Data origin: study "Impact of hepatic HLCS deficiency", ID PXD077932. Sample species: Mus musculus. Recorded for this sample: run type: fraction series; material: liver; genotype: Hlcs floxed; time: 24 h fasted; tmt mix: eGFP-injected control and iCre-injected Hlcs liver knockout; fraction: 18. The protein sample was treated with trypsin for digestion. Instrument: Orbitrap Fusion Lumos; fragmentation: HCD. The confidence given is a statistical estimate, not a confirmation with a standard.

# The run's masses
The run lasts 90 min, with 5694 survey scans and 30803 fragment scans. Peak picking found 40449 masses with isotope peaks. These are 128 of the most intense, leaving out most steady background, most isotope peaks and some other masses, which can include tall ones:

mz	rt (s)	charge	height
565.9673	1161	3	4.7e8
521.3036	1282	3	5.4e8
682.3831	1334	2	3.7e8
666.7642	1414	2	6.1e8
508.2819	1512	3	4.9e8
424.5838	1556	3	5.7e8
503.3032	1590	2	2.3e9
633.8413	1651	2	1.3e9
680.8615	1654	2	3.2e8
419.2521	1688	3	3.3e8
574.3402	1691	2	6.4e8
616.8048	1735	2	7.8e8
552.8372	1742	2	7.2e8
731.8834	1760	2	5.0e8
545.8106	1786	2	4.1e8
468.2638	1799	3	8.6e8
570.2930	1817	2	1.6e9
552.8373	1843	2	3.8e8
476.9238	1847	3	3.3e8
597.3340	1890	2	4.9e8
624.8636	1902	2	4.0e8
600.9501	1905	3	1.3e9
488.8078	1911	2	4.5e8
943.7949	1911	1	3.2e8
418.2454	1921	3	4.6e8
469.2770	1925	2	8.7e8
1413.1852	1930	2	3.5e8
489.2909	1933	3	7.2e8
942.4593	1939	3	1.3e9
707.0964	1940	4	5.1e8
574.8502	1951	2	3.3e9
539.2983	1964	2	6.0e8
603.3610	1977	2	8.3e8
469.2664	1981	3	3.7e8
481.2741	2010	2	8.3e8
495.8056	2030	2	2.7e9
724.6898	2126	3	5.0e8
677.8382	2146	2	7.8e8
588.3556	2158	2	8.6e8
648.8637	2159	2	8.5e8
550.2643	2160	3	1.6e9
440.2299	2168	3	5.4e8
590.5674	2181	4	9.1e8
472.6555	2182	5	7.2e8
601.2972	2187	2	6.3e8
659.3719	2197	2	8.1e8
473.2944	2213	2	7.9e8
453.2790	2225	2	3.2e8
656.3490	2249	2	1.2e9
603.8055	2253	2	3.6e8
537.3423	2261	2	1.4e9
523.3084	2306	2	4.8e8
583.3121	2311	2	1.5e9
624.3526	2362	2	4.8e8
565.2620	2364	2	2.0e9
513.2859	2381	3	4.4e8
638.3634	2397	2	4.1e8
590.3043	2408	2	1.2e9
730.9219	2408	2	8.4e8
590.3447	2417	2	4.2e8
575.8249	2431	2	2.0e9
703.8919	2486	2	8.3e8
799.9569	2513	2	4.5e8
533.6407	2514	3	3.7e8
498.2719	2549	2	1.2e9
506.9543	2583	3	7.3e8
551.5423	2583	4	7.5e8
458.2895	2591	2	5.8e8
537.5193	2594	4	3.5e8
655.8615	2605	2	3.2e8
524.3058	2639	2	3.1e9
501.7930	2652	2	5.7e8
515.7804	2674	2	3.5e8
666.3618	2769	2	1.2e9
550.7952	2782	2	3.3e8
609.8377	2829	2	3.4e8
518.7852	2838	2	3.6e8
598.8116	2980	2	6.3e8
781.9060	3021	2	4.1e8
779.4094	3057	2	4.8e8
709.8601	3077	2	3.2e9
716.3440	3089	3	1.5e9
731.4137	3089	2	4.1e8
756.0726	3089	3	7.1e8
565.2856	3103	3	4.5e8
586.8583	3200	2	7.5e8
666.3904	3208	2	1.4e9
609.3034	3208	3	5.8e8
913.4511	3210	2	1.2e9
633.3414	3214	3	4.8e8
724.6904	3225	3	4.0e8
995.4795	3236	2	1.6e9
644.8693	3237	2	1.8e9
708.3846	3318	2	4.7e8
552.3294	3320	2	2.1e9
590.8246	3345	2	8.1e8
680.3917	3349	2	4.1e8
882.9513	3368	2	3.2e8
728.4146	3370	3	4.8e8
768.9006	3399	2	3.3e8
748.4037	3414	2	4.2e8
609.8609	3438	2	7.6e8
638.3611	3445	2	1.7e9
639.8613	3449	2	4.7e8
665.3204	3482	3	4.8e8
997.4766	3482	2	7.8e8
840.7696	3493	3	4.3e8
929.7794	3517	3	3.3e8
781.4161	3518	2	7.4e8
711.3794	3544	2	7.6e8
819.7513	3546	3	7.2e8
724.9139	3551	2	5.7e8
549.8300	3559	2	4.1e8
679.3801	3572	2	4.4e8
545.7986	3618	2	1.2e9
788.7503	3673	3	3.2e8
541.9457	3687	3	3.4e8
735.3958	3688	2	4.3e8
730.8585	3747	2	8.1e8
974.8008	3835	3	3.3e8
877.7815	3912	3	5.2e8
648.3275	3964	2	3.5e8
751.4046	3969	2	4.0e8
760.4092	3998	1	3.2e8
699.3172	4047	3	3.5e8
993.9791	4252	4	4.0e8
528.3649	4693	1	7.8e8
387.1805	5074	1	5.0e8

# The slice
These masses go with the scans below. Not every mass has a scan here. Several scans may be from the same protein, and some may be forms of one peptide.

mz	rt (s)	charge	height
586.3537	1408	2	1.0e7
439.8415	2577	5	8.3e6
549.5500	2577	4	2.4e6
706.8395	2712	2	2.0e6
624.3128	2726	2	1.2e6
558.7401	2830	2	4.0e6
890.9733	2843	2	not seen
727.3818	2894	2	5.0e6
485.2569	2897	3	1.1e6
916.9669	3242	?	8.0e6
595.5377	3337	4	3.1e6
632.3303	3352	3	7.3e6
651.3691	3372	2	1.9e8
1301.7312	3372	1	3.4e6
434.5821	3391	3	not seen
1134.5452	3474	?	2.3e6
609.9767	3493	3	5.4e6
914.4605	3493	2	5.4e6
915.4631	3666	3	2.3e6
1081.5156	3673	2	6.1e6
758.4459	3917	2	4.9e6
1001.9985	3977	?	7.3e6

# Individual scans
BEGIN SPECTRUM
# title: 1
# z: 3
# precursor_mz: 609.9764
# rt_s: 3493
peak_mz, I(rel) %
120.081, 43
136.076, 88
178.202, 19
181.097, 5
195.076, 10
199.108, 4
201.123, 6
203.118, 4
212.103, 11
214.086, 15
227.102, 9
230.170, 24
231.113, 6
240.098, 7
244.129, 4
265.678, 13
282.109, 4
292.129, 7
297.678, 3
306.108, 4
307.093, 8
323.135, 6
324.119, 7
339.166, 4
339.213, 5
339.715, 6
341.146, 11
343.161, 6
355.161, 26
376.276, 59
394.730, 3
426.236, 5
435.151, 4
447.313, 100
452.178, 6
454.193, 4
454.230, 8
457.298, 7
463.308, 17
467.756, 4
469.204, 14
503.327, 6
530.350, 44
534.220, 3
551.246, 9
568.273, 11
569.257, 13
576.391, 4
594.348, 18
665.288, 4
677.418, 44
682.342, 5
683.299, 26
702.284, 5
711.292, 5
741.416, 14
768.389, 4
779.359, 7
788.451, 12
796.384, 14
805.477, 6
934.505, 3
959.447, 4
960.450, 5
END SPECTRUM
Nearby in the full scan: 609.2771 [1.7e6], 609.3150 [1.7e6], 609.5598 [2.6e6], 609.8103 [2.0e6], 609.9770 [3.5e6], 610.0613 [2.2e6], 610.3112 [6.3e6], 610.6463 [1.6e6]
Suggested sequence: NPEQVDLYQFM[+15.9949]AK[+229.1629], confident
Protein: Methionine--tRNA ligase, cytoplasmic (Mars1, Q68FL6)
Peak labels: 120.081 is immonium F; 136.076 is immonium Y; 195.076 is b2-NH3; 199.108 is int PE-CO; 212.103 is b2; 227.102 is int PE; 230.170 is tag ion; 265.678 is y3-CH4SO²⁺; 292.129 is int YQ; 297.678 is y3²⁺; 323.135 is b3-H2O; 324.119 is b3-NH3; 341.146 is b3; 343.161 is int QVD; 355.161 is int PEQ; 376.276 is y1; 447.313 is y2; 452.178 is b4-NH3; 454.230 is int PEQV; 469.204 is b4; 530.350 is y3-CH4SO; 551.246 is b5-NH3; 568.273 is b5; 569.257 is int PEQVD; 594.348 is y3; 665.288 is b6-H2O; 677.418 is y4-CH4SO; 682.342 is int PEQVDL; 683.299 is b6; 741.416 is y4; 768.389 is a7; 779.359 is b7-NH3; 796.384 is b7; 805.477 is y5-CH4SO; 959.447 is b8; 960.450 is b8 M+1

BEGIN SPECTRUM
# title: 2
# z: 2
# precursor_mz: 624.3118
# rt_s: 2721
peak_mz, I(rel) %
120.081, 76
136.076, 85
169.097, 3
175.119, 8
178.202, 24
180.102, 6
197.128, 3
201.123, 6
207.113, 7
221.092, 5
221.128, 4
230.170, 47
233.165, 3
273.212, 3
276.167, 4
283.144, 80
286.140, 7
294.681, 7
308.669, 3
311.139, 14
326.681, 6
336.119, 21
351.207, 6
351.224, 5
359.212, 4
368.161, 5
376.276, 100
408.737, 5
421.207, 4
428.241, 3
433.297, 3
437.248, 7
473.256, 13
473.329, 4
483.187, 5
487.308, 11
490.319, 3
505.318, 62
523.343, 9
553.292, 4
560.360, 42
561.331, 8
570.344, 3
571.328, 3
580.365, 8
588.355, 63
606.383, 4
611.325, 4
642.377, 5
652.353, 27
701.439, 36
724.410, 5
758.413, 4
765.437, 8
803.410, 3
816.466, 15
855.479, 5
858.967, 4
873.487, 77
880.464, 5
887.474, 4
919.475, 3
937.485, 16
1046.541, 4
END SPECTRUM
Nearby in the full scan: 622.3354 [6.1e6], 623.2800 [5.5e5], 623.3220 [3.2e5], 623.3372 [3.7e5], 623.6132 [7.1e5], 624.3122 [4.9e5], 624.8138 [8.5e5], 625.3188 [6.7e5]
Suggested sequence: FYGDLM[+15.9949]EK[+229.1629], confident
Protein: Probable ATP-dependent RNA helicase DDX23 (Ddx23, D3Z0M9)
Peak labels: 120.081 is immonium F; 136.076 is immonium Y; 221.092 is int YG; 230.170 is tag ion; 283.144 is a2; 286.140 is int GDL; 311.139 is b2; 336.119 is int YGD; 368.161 is b3; 376.276 is y1; 483.187 is b4; 487.308 is y2-H2O; 505.318 is y2; 588.355 is y3-CH4SO; 652.353 is y3; 701.439 is y4-CH4SO; 765.437 is y4; 816.466 is y5-CH4SO; 873.487 is y6-CH4SO; 880.464 is y5; 919.475 is y6-H2O; 937.485 is y6

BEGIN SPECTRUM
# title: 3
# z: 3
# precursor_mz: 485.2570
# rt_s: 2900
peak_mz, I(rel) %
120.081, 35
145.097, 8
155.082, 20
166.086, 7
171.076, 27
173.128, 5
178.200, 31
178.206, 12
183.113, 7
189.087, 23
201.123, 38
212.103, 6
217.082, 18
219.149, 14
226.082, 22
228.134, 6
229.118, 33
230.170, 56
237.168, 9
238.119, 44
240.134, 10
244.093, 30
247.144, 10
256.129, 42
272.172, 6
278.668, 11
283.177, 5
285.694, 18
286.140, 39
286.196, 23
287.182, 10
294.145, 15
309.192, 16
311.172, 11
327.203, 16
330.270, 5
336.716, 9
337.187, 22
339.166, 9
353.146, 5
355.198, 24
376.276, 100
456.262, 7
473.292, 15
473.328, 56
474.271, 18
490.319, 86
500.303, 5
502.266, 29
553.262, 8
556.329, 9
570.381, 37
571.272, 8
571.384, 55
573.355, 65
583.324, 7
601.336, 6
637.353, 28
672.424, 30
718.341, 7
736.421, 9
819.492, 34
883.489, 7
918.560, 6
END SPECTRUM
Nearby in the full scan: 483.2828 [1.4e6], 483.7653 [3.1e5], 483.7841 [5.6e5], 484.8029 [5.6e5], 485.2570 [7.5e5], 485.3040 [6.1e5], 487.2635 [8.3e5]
Suggested sequence: TDPGTVFVM[+15.9949]NK[+229.1629], confident
Protein: Large ribosomal subunit protein mL39 (Mrpl39, Q9JKF7)
Peak labels: 120.081 is immonium F; 189.087 is a2; 217.082 is b2; 230.170 is tag ion; 238.119 is int PGT-H2O; 256.129 is int PGT; 286.140 is a3; 353.146 is b4-H2O; 355.198 is int PGTV; 376.276 is y1; 473.292 is y2-NH3; 490.319 is y2; 502.266 is int PGTVF; 553.262 is b6-H2O; 571.272 is b6; 573.355 is y3-CH4SO; 601.336 is int PGTVFV; 637.353 is y3; 672.424 is y4-CH4SO; 718.341 is b7; 736.421 is y4; 819.492 is y5-CH4SO; 883.489 is y5; 918.560 is y6-CH4SO

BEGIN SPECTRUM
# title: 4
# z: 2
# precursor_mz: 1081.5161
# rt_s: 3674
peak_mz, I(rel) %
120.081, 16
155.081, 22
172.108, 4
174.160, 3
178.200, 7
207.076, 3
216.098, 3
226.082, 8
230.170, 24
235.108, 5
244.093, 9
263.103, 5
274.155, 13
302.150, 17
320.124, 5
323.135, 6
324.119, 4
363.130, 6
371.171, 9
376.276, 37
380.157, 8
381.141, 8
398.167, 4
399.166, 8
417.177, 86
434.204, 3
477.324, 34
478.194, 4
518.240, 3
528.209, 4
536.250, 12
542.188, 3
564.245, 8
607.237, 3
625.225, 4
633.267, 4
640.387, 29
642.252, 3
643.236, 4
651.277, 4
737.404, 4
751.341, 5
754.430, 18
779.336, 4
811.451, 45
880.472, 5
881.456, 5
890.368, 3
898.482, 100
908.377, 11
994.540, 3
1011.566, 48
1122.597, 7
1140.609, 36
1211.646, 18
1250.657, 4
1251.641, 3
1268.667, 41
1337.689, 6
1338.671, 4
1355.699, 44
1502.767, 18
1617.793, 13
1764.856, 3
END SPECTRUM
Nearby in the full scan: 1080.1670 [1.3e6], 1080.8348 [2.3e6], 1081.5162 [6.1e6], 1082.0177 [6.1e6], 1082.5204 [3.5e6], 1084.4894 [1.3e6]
Suggested sequence: no reliable match

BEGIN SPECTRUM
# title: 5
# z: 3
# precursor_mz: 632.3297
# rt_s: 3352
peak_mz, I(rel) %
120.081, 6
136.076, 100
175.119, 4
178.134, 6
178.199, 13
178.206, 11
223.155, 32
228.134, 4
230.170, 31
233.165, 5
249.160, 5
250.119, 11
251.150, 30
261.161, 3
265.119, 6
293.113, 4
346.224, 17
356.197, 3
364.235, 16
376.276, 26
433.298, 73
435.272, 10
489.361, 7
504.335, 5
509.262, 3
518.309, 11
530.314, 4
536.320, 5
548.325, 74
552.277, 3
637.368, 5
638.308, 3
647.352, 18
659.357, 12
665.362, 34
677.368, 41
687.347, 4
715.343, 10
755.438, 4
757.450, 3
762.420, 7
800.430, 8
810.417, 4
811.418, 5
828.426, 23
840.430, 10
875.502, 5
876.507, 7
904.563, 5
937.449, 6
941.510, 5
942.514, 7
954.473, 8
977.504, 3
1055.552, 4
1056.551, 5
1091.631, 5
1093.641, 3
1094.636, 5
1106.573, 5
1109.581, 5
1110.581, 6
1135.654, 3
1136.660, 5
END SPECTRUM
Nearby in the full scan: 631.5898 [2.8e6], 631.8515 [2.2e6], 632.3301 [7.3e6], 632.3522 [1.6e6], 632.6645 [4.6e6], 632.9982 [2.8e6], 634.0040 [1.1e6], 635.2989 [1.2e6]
Suggested sequence: HIIATEYLNYEDGK[+229.1629], confident
Protein: Methionine--tRNA ligase, cytoplasmic (Mars1, Q68FL6)
Peak labels: 136.076 is immonium Y; 223.155 is a2; 228.134 is int LN; 230.170 is tag ion; 251.150 is b2; 265.119 is int EY-CO; 293.113 is int EY; 346.224 is b3-H2O; 364.235 is b3; 376.276 is y1; 433.298 is y2; 435.272 is b4; 518.309 is b5-H2O; 530.314 is y3-H2O; 536.320 is b5; 548.325 is y3; 637.368 is a6; 647.352 is b6-H2O; 659.357 is y4-H2O; 665.362 is b6; 677.368 is y4; 800.430 is a7; 810.417 is b7-H2O; 828.426 is b7; 840.430 is y5; 937.449 is y6-NH3; 941.510 is b8; 954.473 is y6; 1055.552 is b9; 1056.551 is b9 M+1

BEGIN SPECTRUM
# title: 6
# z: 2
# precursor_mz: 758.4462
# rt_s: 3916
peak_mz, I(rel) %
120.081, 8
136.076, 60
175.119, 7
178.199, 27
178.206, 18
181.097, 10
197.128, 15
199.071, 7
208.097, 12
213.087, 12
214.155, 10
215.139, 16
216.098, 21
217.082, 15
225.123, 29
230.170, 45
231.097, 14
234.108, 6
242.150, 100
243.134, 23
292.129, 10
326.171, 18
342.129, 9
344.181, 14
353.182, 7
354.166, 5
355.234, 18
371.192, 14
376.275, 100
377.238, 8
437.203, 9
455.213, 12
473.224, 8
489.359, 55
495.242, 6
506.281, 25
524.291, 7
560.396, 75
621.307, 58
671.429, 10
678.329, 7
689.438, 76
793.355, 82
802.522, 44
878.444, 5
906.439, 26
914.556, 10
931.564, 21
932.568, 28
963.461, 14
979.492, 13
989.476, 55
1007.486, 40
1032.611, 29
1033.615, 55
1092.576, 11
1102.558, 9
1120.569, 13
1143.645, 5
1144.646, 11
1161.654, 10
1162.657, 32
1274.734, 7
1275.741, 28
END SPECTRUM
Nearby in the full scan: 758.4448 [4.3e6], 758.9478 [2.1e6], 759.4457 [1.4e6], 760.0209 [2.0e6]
Suggested sequence: LQLETEIEALK[+229.1629], confident
Protein: Keratin, type I cytoskeletal 18 (Krt18, P05784) (or a close relative)
Peak labels: 214.155 is a2; 225.123 is b2-NH3; 230.170 is tag ion; 242.150 is b2; 326.171 is int LET-H2O; 344.181 is int LET; 353.182 is int QLE-H2O; 355.234 is b3; 371.192 is int QLE; 376.275 is y1; 473.224 is int LETE; 489.359 is y2; 560.396 is y3; 671.429 is y4-H2O; 689.438 is y4; 802.522 is y5; 931.564 is y6; 1032.611 is y7; 1143.645 is y8-H2O; 1161.654 is y8; 1274.734 is y9

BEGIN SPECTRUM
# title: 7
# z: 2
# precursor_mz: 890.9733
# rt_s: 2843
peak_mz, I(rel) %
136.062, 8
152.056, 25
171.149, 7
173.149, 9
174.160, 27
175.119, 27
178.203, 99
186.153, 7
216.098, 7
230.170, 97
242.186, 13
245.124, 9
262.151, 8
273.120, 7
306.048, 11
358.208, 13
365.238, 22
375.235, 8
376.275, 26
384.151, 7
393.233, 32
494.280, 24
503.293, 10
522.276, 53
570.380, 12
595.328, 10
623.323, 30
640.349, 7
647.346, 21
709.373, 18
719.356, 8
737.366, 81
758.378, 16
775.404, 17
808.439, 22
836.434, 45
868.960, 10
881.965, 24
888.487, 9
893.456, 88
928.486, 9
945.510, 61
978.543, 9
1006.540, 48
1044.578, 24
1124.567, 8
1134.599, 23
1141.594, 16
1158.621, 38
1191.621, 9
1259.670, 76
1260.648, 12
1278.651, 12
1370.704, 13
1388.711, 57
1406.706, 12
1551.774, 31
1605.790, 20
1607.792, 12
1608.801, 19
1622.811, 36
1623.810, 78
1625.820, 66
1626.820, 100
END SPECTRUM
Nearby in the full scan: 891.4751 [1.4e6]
Suggested sequence: [+229.1629]-YETNVGIQGSQLSR, confident
Protein: Bile salt export pump (Abcb11, Q9QY30)
Peak labels: 175.119 is y1; 216.098 is int TN; 230.170 is tag ion; 245.124 is y2-NH3; 262.151 is y2; 273.120 is int QGS; 358.208 is y3-NH3; 365.238 is a1; 375.235 is y3; 393.233 is b1; 494.280 is a2; 503.293 is y4; 522.276 is b2; 595.328 is a3; 623.323 is b3; 647.346 is y6; 709.373 is a4; 719.356 is b4-H2O; 737.366 is b4; 758.378 is y7-NH3; 775.404 is y7; 808.439 is a5; 836.434 is b5; 881.965 is parent-H2O²⁺; 888.487 is y8; 893.456 is b6; 928.486 is y9-NH3; 945.510 is y9; 978.543 is a7; 1006.540 is b7; 1044.578 is y10; 1134.599 is b8; 1141.594 is y11-NH3; 1158.621 is y11; 1191.621 is b9; 1259.670 is y12; 1260.648 is b10-H2O; 1278.651 is b10; 1370.704 is y13-H2O; 1388.711 is y13; 1406.706 is b11

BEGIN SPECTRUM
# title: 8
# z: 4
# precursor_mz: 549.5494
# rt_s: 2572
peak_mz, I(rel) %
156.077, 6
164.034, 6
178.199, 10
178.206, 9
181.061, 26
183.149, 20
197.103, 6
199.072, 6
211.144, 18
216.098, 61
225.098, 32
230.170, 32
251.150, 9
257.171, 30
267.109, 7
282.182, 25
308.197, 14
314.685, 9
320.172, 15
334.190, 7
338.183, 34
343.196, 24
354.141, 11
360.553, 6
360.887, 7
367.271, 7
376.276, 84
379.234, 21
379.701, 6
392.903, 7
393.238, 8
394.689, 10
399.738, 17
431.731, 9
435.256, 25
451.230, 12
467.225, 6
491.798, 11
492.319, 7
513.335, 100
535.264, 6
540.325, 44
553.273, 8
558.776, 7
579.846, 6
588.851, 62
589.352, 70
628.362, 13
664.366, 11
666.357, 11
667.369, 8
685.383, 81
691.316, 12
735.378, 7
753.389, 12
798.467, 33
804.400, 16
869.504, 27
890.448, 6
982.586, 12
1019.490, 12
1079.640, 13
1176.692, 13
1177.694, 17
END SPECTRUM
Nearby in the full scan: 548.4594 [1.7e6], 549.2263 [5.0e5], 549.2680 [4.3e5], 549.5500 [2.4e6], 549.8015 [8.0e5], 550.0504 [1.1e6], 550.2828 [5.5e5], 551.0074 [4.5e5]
Suggested sequence: SQLSHLSHEPPLAIGDHK[+229.1629], confident
Protein: Bile salt export pump (Abcb11, Q9QY30)
Peak labels: 183.149 is int PL-CO; 197.103 is int SH-CO; 199.072 is b2-NH3; 211.144 is int PL; 216.098 is b2; 225.098 is int SH; 230.170 is tag ion; 251.150 is int HL; 257.171 is y2²⁺; 267.109 is int HE; 282.182 is int PLA; 308.197 is int PPL; 314.685 is y3²⁺; 320.172 is int LSH-H2O; 334.190 is y4-H2O²⁺; 338.183 is int LSH; 343.196 is y4²⁺; 354.141 is int SHE; 360.553 is y8³⁺; 360.887 is y8³⁺ M+1; 376.276 is y1; 379.234 is int PPLA; 392.903 is y9³⁺; 393.238 is y9³⁺ M+1; 399.738 is y5²⁺; 435.256 is y6²⁺; 467.225 is int LSHE; 491.798 is y7²⁺; 492.319 is int PPLAI; 513.335 is y2; 535.264 is b5-H2O; 540.325 is y8²⁺; 553.273 is b5; 558.776 is b10²⁺; 579.846 is y9-H2O²⁺; 588.851 is y9²⁺; 589.352 is y9²⁺ M+1; 628.362 is y3; 666.357 is b6; 667.369 is y4-H2O; 685.383 is y4; 735.378 is b7-H2O; 753.389 is b7; 798.467 is y5; 869.504 is y6; 890.448 is b8; 982.586 is y7; 1019.490 is b9; 1079.640 is y8; 1176.692 is y9; 1177.694 is y9 M+1

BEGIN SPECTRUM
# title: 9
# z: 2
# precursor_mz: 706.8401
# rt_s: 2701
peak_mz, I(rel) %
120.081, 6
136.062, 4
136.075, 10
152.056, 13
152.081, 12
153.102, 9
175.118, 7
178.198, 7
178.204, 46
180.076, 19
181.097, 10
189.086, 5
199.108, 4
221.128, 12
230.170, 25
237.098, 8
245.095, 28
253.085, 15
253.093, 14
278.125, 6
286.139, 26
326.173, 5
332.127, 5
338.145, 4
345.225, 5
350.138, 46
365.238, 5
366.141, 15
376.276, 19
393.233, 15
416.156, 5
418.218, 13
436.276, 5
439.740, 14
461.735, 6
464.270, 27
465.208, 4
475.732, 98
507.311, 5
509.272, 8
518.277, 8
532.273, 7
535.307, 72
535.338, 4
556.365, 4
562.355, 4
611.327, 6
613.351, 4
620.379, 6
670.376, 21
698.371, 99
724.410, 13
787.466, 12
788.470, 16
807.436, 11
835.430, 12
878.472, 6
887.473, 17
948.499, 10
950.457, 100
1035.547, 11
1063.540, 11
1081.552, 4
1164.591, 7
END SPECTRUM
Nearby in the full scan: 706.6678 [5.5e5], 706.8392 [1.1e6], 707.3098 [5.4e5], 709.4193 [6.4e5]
Suggested sequence: [+229.1629]-YAAYHDLPM[+15.9949]S, confident
Protein: Deoxyribose-phosphate aldolase (Dera, Q91YP3)
Peak labels: 136.075 is immonium Y; 189.086 is y2-CH4SO; 230.170 is tag ion; 245.095 is int PM[+15.9949]; 253.085 is y2; 253.093 is int HD; 286.139 is y3-CH4SO; 326.173 is int DLP; 332.127 is y3-H2O; 350.138 is y3; 365.238 is a1; 393.233 is b1; 416.156 is int YHD; 418.218 is b5²⁺; 436.276 is a2; 464.270 is b2; 475.732 is b6²⁺; 507.311 is a3; 532.273 is b7²⁺; 535.307 is b3; 670.376 is a4; 698.371 is b4; 807.436 is a5; 835.430 is b5; 950.457 is b6; 1035.547 is a7; 1063.540 is b7

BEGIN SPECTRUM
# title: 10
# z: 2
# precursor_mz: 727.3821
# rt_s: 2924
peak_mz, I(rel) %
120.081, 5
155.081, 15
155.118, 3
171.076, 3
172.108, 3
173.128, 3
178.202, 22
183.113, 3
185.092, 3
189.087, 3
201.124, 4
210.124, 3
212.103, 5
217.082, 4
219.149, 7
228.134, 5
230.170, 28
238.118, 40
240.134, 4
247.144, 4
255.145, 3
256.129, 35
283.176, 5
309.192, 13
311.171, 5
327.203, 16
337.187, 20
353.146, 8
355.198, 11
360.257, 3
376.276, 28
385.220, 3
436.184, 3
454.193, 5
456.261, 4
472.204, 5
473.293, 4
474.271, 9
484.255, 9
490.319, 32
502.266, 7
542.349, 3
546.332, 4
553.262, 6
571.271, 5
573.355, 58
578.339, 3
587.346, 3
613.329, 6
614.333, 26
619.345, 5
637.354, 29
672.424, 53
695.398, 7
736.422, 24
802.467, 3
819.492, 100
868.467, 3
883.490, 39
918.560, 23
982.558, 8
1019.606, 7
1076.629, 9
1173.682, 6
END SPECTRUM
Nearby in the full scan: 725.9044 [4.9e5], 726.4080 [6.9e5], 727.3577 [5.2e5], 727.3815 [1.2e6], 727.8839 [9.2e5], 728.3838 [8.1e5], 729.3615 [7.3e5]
Same neutral mass as scan 3, in a different charge state and at about the same time. The peaks in common include scan 3's b2, b6, y1, y2, y3, y4 and y5.
Suggested sequence: TDPGTVFVM[+15.9949]NK[+229.1629], confident
Protein: Large ribosomal subunit protein mL39 (Mrpl39, Q9JKF7)
Peak labels: 120.081 is immonium F; 189.087 is a2; 217.082 is b2; 230.170 is tag ion; 238.118 is int PGT-H2O; 256.129 is int PGT; 353.146 is b4-H2O; 355.198 is int PGTV; 376.276 is y1; 454.193 is b5-H2O; 472.204 is b5; 473.293 is y2-NH3; 490.319 is y2; 502.266 is int PGTVF; 553.262 is b6-H2O; 571.271 is b6; 573.355 is y3-CH4SO; 587.346 is y9-CH4SO²⁺; 619.345 is y9²⁺; 637.354 is y3; 672.424 is y4-CH4SO; 736.422 is y4; 819.492 is y5-CH4SO; 883.490 is y5; 918.560 is y6-CH4SO; 982.558 is y6; 1019.606 is y7-CH4SO; 1076.629 is y8-CH4SO; 1173.682 is y9-CH4SO

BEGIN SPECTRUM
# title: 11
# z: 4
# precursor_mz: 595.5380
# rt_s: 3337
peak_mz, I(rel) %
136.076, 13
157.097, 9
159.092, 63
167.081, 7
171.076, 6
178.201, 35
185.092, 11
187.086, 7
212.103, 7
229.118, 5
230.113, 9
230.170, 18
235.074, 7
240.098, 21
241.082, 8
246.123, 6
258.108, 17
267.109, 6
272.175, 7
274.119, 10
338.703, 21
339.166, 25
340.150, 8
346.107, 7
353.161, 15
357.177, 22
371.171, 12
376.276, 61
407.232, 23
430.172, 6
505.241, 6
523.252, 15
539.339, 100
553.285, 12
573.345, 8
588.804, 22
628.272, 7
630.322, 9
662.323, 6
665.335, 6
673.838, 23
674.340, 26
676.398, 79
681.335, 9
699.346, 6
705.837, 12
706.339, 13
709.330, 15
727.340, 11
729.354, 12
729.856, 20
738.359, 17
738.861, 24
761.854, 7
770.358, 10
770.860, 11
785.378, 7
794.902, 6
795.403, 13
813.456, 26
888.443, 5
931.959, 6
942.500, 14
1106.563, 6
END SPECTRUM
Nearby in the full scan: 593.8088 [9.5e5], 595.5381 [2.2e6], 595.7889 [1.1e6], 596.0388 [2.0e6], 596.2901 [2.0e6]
Suggested sequence: QEVPSWLESM[+15.9949]AYEHHYK[+229.1629], confident
Protein: ATP-dependent RNA helicase DDX3Y (Ddx3y, Q62095)
Peak labels: 136.076 is immonium Y; 157.097 is int PS-CO; 159.092 is immonium W; 167.081 is int PS-H2O; 185.092 is int PS; 229.118 is int EV; 230.113 is a2; 230.170 is tag ion; 235.074 is int SM[+15.9949]; 240.098 is b2-H2O; 241.082 is b2-NH3; 246.123 is int SW-CO; 258.108 is b2; 267.109 is int EH; 274.119 is int SW; 338.703 is y3²⁺; 339.166 is b3-H2O; 340.150 is b3-NH3; 353.161 is int PSW-H2O; 357.177 is b3; 371.171 is int PSW; 376.276 is y1; 407.232 is y4²⁺; 430.172 is int YEH; 523.252 is b5-H2O; 539.339 is y2; 553.285 is y6²⁺; 588.804 is y7²⁺; 630.322 is y8-CH4SO²⁺; 662.323 is y8²⁺; 673.838 is y9-CH4SO²⁺; 674.340 is y9-CH4SO²⁺ M+1; 676.398 is y3; 699.346 is a6; 705.837 is y9²⁺; 706.339 is y9²⁺ M+1; 709.330 is b6-H2O; 727.340 is b6; 738.359 is y10-CH4SO²⁺; 738.861 is y10-CH4SO²⁺ M+1; 770.358 is y10²⁺; 770.860 is y10²⁺ M+1; 813.456 is y4; 942.500 is y5

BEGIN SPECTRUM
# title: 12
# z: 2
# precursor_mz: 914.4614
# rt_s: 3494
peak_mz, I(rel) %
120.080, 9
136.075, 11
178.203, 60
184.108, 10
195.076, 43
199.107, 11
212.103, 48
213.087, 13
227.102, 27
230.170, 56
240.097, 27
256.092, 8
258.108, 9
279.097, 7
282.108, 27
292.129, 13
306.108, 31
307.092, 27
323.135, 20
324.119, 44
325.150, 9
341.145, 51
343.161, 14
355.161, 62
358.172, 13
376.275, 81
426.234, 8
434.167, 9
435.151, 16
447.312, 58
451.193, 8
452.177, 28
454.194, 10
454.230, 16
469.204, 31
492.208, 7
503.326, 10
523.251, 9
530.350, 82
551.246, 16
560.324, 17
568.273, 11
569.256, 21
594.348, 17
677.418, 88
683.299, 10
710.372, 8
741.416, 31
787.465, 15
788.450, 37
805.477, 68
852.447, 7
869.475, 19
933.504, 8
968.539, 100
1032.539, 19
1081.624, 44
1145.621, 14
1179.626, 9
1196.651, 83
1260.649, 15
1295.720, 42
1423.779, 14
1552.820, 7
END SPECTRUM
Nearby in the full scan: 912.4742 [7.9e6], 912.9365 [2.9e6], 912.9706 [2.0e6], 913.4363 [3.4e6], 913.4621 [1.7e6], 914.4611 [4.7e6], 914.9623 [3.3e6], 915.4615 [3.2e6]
The same neutral mass as scan 1, at another charge and at about the same time. Shared peaks include that scan's b3, b4, b5, b6, y1, y2, y3 and y4.
Suggested sequence: NPEQVDLYQFM[+15.9949]AK[+229.1629], confident
Protein: Methionine--tRNA ligase, cytoplasmic (Mars1, Q68FL6)
Peak labels: 120.080 is immonium F; 136.075 is immonium Y; 184.108 is a2; 195.076 is b2-NH3; 212.103 is b2; 230.170 is tag ion; 323.135 is b3-H2O; 324.119 is b3-NH3; 341.145 is b3; 343.161 is int QVD; 355.161 is int PEQ; 376.275 is y1; 447.312 is y2; 451.193 is b4-H2O; 452.177 is b4-NH3; 454.230 is int PEQV; 469.204 is b4; 530.350 is y3-CH4SO; 551.246 is b5-NH3; 568.273 is b5; 569.256 is int PEQVD; 594.348 is y3; 677.418 is y4-CH4SO; 683.299 is b6; 741.416 is y4; 805.477 is y5-CH4SO; 852.447 is y5-NH3; 869.475 is y5; 968.539 is y6-CH4SO; 1032.539 is y6; 1081.624 is y7-CH4SO; 1145.621 is y7; 1196.651 is y8-CH4SO; 1260.649 is y8; 1295.720 is y9-CH4SO; 1423.779 is y10-CH4SO; 1552.820 is y11-CH4SO

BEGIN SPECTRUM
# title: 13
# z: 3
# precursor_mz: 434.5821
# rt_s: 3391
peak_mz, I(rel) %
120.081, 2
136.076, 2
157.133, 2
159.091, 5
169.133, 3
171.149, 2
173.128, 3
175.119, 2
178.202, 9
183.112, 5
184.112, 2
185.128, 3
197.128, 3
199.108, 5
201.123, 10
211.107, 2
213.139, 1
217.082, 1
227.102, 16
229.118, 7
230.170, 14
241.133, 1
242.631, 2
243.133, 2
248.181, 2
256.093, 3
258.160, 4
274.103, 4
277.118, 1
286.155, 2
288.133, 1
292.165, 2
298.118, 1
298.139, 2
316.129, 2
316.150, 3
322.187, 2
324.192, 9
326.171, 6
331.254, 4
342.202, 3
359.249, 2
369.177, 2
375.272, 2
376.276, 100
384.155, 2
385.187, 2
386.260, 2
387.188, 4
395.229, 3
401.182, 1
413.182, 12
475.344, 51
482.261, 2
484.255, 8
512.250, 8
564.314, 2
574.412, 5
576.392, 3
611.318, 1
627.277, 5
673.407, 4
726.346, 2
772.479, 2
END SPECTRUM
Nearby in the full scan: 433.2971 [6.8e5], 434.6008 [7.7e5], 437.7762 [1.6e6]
Suggested sequence: VPEWVDTVK[+229.1629], confident
Protein: Small ribosomal subunit protein eS19 (Rps19, Q9CZX8)
Peak labels: 159.091 is immonium W; 169.133 is a2; 173.128 is int TV-CO; 183.112 is int TV-H2O; 197.128 is b2; 199.108 is int PE-CO; 201.123 is int TV; 217.082 is int DT; 227.102 is int PE; 230.170 is tag ion; 258.160 is int WV-CO; 286.155 is int WV; 288.133 is int EW-CO; 298.118 is int EW-H2O; 298.139 is int VDT-H2O; 316.129 is int EW; 316.150 is int VDT; 326.171 is b3; 359.249 is y1-NH3; 376.276 is y1; 401.182 is int WVD; 413.182 is int PEW; 475.344 is y2; 484.255 is a4; 512.250 is b4; 576.392 is y3; 611.318 is b5; 627.277 is int PEWVD; 673.407 is y4-H2O; 726.346 is b6; 772.479 is y5-H2O

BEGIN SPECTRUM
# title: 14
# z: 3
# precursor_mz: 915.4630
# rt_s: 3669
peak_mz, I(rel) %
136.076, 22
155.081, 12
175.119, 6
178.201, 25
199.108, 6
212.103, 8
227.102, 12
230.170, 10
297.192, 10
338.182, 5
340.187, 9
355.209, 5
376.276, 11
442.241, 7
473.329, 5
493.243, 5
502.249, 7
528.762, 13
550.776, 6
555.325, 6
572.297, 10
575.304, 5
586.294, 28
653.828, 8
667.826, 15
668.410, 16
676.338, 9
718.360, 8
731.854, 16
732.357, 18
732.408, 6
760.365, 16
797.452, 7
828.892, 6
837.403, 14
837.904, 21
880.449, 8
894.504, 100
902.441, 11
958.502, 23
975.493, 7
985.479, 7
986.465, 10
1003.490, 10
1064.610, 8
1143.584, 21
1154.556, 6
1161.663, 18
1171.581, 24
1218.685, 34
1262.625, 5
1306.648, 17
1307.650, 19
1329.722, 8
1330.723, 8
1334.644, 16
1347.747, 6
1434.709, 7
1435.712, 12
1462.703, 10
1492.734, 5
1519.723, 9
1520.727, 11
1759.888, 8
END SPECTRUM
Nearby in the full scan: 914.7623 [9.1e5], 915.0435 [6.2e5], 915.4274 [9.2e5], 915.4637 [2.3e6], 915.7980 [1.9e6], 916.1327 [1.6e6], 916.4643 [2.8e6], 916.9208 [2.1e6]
Suggested sequence: [+229.1629]-EREEETPAYQGPGIPELLSPM[+15.9949]R, confident
Protein: Protein OS-9 (Os9, Q8K2C7)
Peak labels: 136.076 is immonium Y; 175.119 is y1; 212.103 is int GPG; 230.170 is tag ion; 340.187 is int IPE; 355.209 is y3-CH4SO; 442.241 is y4-CH4SO; 493.243 is b6-H2O²⁺; 502.249 is b6²⁺; 550.776 is b7²⁺; 555.325 is y5-CH4SO; 586.294 is b8²⁺; 667.826 is b9²⁺; 668.410 is y6-CH4SO; 731.854 is b10²⁺; 732.357 is b10²⁺ M+1; 732.408 is y6; 760.365 is b11²⁺; 797.452 is y7-CH4SO; 828.892 is b13-NH3²⁺; 837.403 is b13²⁺; 837.904 is b13²⁺ M+1; 894.504 is y8-CH4SO; 902.441 is b5; 958.502 is y8; 975.493 is a6; 985.479 is b6-H2O; 986.465 is b6-NH3; 1003.490 is b6; 1064.610 is y10-CH4SO; 1143.584 is a8; 1154.556 is b8-NH3; 1161.663 is y11-CH4SO; 1171.581 is b8; 1218.685 is y12-CH4SO; 1306.648 is a9; 1307.650 is a9 M+1; 1334.644 is b9; 1434.709 is a10; 1435.712 is a10 M+1; 1462.703 is b10; 1519.723 is b11; 1520.727 is b11 M+1

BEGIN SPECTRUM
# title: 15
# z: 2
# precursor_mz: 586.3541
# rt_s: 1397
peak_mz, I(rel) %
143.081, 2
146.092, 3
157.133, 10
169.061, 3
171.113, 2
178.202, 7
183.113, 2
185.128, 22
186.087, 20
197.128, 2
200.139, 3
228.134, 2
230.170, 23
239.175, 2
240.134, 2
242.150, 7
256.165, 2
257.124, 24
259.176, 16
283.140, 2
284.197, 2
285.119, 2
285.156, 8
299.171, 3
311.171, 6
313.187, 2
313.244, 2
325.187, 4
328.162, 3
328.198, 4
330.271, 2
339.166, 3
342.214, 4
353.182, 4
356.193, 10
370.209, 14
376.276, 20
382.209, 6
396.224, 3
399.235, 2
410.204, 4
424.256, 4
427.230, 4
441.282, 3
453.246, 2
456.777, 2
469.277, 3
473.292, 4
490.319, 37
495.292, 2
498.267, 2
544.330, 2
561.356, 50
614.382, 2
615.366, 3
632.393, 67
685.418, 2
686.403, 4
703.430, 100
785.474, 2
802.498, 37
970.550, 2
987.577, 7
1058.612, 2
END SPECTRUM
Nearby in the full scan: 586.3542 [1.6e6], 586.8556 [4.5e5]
Suggested sequence: IAGQVAAANK[+229.1629], confident
Protein: Small ribosomal subunit protein eS19 (Rps19, Q9CZX8)
Peak labels: 143.081 is int AA; 157.133 is a2; 171.113 is int VA; 185.128 is b2; 186.087 is int GQ; 200.139 is int QV-CO; 228.134 is int QV; 230.170 is tag ion; 242.150 is b3; 257.124 is int AGQ; 285.156 is int GQV; 299.171 is int QVA; 313.187 is int VAAA; 328.162 is int AAAN; 342.214 is a4; 353.182 is b4-NH3; 356.193 is int AGQV; 370.209 is b4; 376.276 is y1; 441.282 is a5; 469.277 is b5; 473.292 is y2-NH3; 490.319 is y2; 544.330 is y3-NH3; 561.356 is y3; 614.382 is y4-H2O; 615.366 is y4-NH3; 632.393 is y4; 686.403 is y5-NH3; 703.430 is y5; 785.474 is y6-NH3; 802.498 is y6; 970.550 is y8-NH3; 987.577 is y8; 1058.612 is y9

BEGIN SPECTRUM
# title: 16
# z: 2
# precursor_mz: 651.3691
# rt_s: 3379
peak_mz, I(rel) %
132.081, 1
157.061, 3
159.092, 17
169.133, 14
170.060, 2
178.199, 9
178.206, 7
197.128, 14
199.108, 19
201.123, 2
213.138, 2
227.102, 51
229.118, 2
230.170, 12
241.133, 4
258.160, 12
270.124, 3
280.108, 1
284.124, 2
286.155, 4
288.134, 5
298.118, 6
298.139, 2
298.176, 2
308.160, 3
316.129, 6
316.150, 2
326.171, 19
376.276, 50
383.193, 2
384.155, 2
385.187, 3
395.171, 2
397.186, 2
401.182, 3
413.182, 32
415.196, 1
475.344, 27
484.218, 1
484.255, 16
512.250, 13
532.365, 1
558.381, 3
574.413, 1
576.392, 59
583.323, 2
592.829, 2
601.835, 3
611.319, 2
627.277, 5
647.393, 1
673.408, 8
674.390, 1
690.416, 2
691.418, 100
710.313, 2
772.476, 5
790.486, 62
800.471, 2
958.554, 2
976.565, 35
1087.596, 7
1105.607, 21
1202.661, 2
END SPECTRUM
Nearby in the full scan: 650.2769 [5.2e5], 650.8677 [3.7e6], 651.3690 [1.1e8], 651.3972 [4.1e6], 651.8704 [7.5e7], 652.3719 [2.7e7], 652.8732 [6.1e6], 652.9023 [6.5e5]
Same neutral mass as scan 13, at another charge and at about the same time. The peaks in common include scan 13's b2, b3, b4, b5, y1, y2 and y3.
Suggested sequence: VPEWVDTVK[+229.1629], confident
Protein: Small ribosomal subunit protein eS19 (Rps19, Q9CZX8)
Peak labels: 159.092 is immonium W; 169.133 is a2; 197.128 is b2; 199.108 is int PE-CO; 201.123 is int TV; 227.102 is int PE; 230.170 is tag ion; 258.160 is int WV-CO; 286.155 is int WV; 288.134 is int EW-CO; 298.118 is int EW-H2O; 298.139 is int VDT-H2O; 298.176 is a3; 308.160 is b3-H2O; 316.129 is int EW; 316.150 is int VDT; 326.171 is b3; 376.276 is y1; 395.171 is int PEW-H2O; 397.186 is int EWV-H2O; 401.182 is int WVD; 413.182 is int PEW; 415.196 is int EWV; 475.344 is y2; 484.255 is a4; 512.250 is b4; 558.381 is y3-H2O; 576.392 is y3; 583.323 is a5; 592.829 is y8-H2O²⁺; 601.835 is y8²⁺; 611.319 is b5; 627.277 is int PEWVD; 673.408 is y4-H2O; 674.390 is y4-NH3; 691.418 is y4; 772.476 is y5-H2O; 790.486 is y5; 958.554 is y6-H2O; 976.565 is y6; 1087.596 is y7-H2O; 1105.607 is y7; 1202.661 is y8

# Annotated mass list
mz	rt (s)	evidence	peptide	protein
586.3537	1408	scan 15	IAGQVAAANK[+229.1629]	Rps19
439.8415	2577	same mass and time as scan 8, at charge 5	SQLSHLSHEPPLAIGDHK[+229.1629]	Abcb11
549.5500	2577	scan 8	SQLSHLSHEPPLAIGDHK[+229.1629]	Abcb11
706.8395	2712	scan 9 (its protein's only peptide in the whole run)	[+229.1629]-YAAYHDLPM[+15.9949]S	Dera (rests on one peptide)
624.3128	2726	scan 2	FYGDLM[+15.9949]EK[+229.1629]	Ddx23
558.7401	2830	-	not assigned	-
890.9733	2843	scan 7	[+229.1629]-YETNVGIQGSQLSR	Abcb11
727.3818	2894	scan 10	TDPGTVFVM[+15.9949]NK[+229.1629]	Mrpl39
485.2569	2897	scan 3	TDPGTVFVM[+15.9949]NK[+229.1629]	Mrpl39
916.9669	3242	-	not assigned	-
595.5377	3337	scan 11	QEVPSWLESM[+15.9949]AYEHHYK[+229.1629]	Ddx3y
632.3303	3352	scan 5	HIIATEYLNYEDGK[+229.1629]	Mars1
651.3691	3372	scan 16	VPEWVDTVK[+229.1629]	Rps19
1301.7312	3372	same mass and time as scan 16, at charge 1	VPEWVDTVK[+229.1629]	Rps19
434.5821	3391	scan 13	VPEWVDTVK[+229.1629]	Rps19
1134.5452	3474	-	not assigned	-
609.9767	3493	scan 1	NPEQVDLYQFM[+15.9949]AK[+229.1629]	Mars1
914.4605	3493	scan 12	NPEQVDLYQFM[+15.9949]AK[+229.1629]	Mars1
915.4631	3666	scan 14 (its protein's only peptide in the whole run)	[+229.1629]-EREEETPAYQGPGIPELLSPM[+15.9949]R	Os9 (rests on one peptide)
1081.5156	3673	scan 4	not assigned	-
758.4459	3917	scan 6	LQLETEIEALK[+229.1629]	Krt18 (or a close relative)
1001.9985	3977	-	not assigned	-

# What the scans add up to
- Scans 1, 5 and 12: 2 peptides of Methionine--tRNA ligase, cytoplasmic (Mars1, Q68FL6). These scans cover residues 544-556 and 582-595 of its 902 residues.
- Scans 7 and 8: 2 peptides of Bile salt export pump (Abcb11, Q9QY30). These scans cover residues 703-720 and 1208-1221 of its 1321 residues.
- Scans 13, 15 and 16: 2 peptides of Small ribosomal subunit protein eS19 (Rps19, Q9CZX8). These scans cover residues 30-38 and 134-143 of its 145 residues.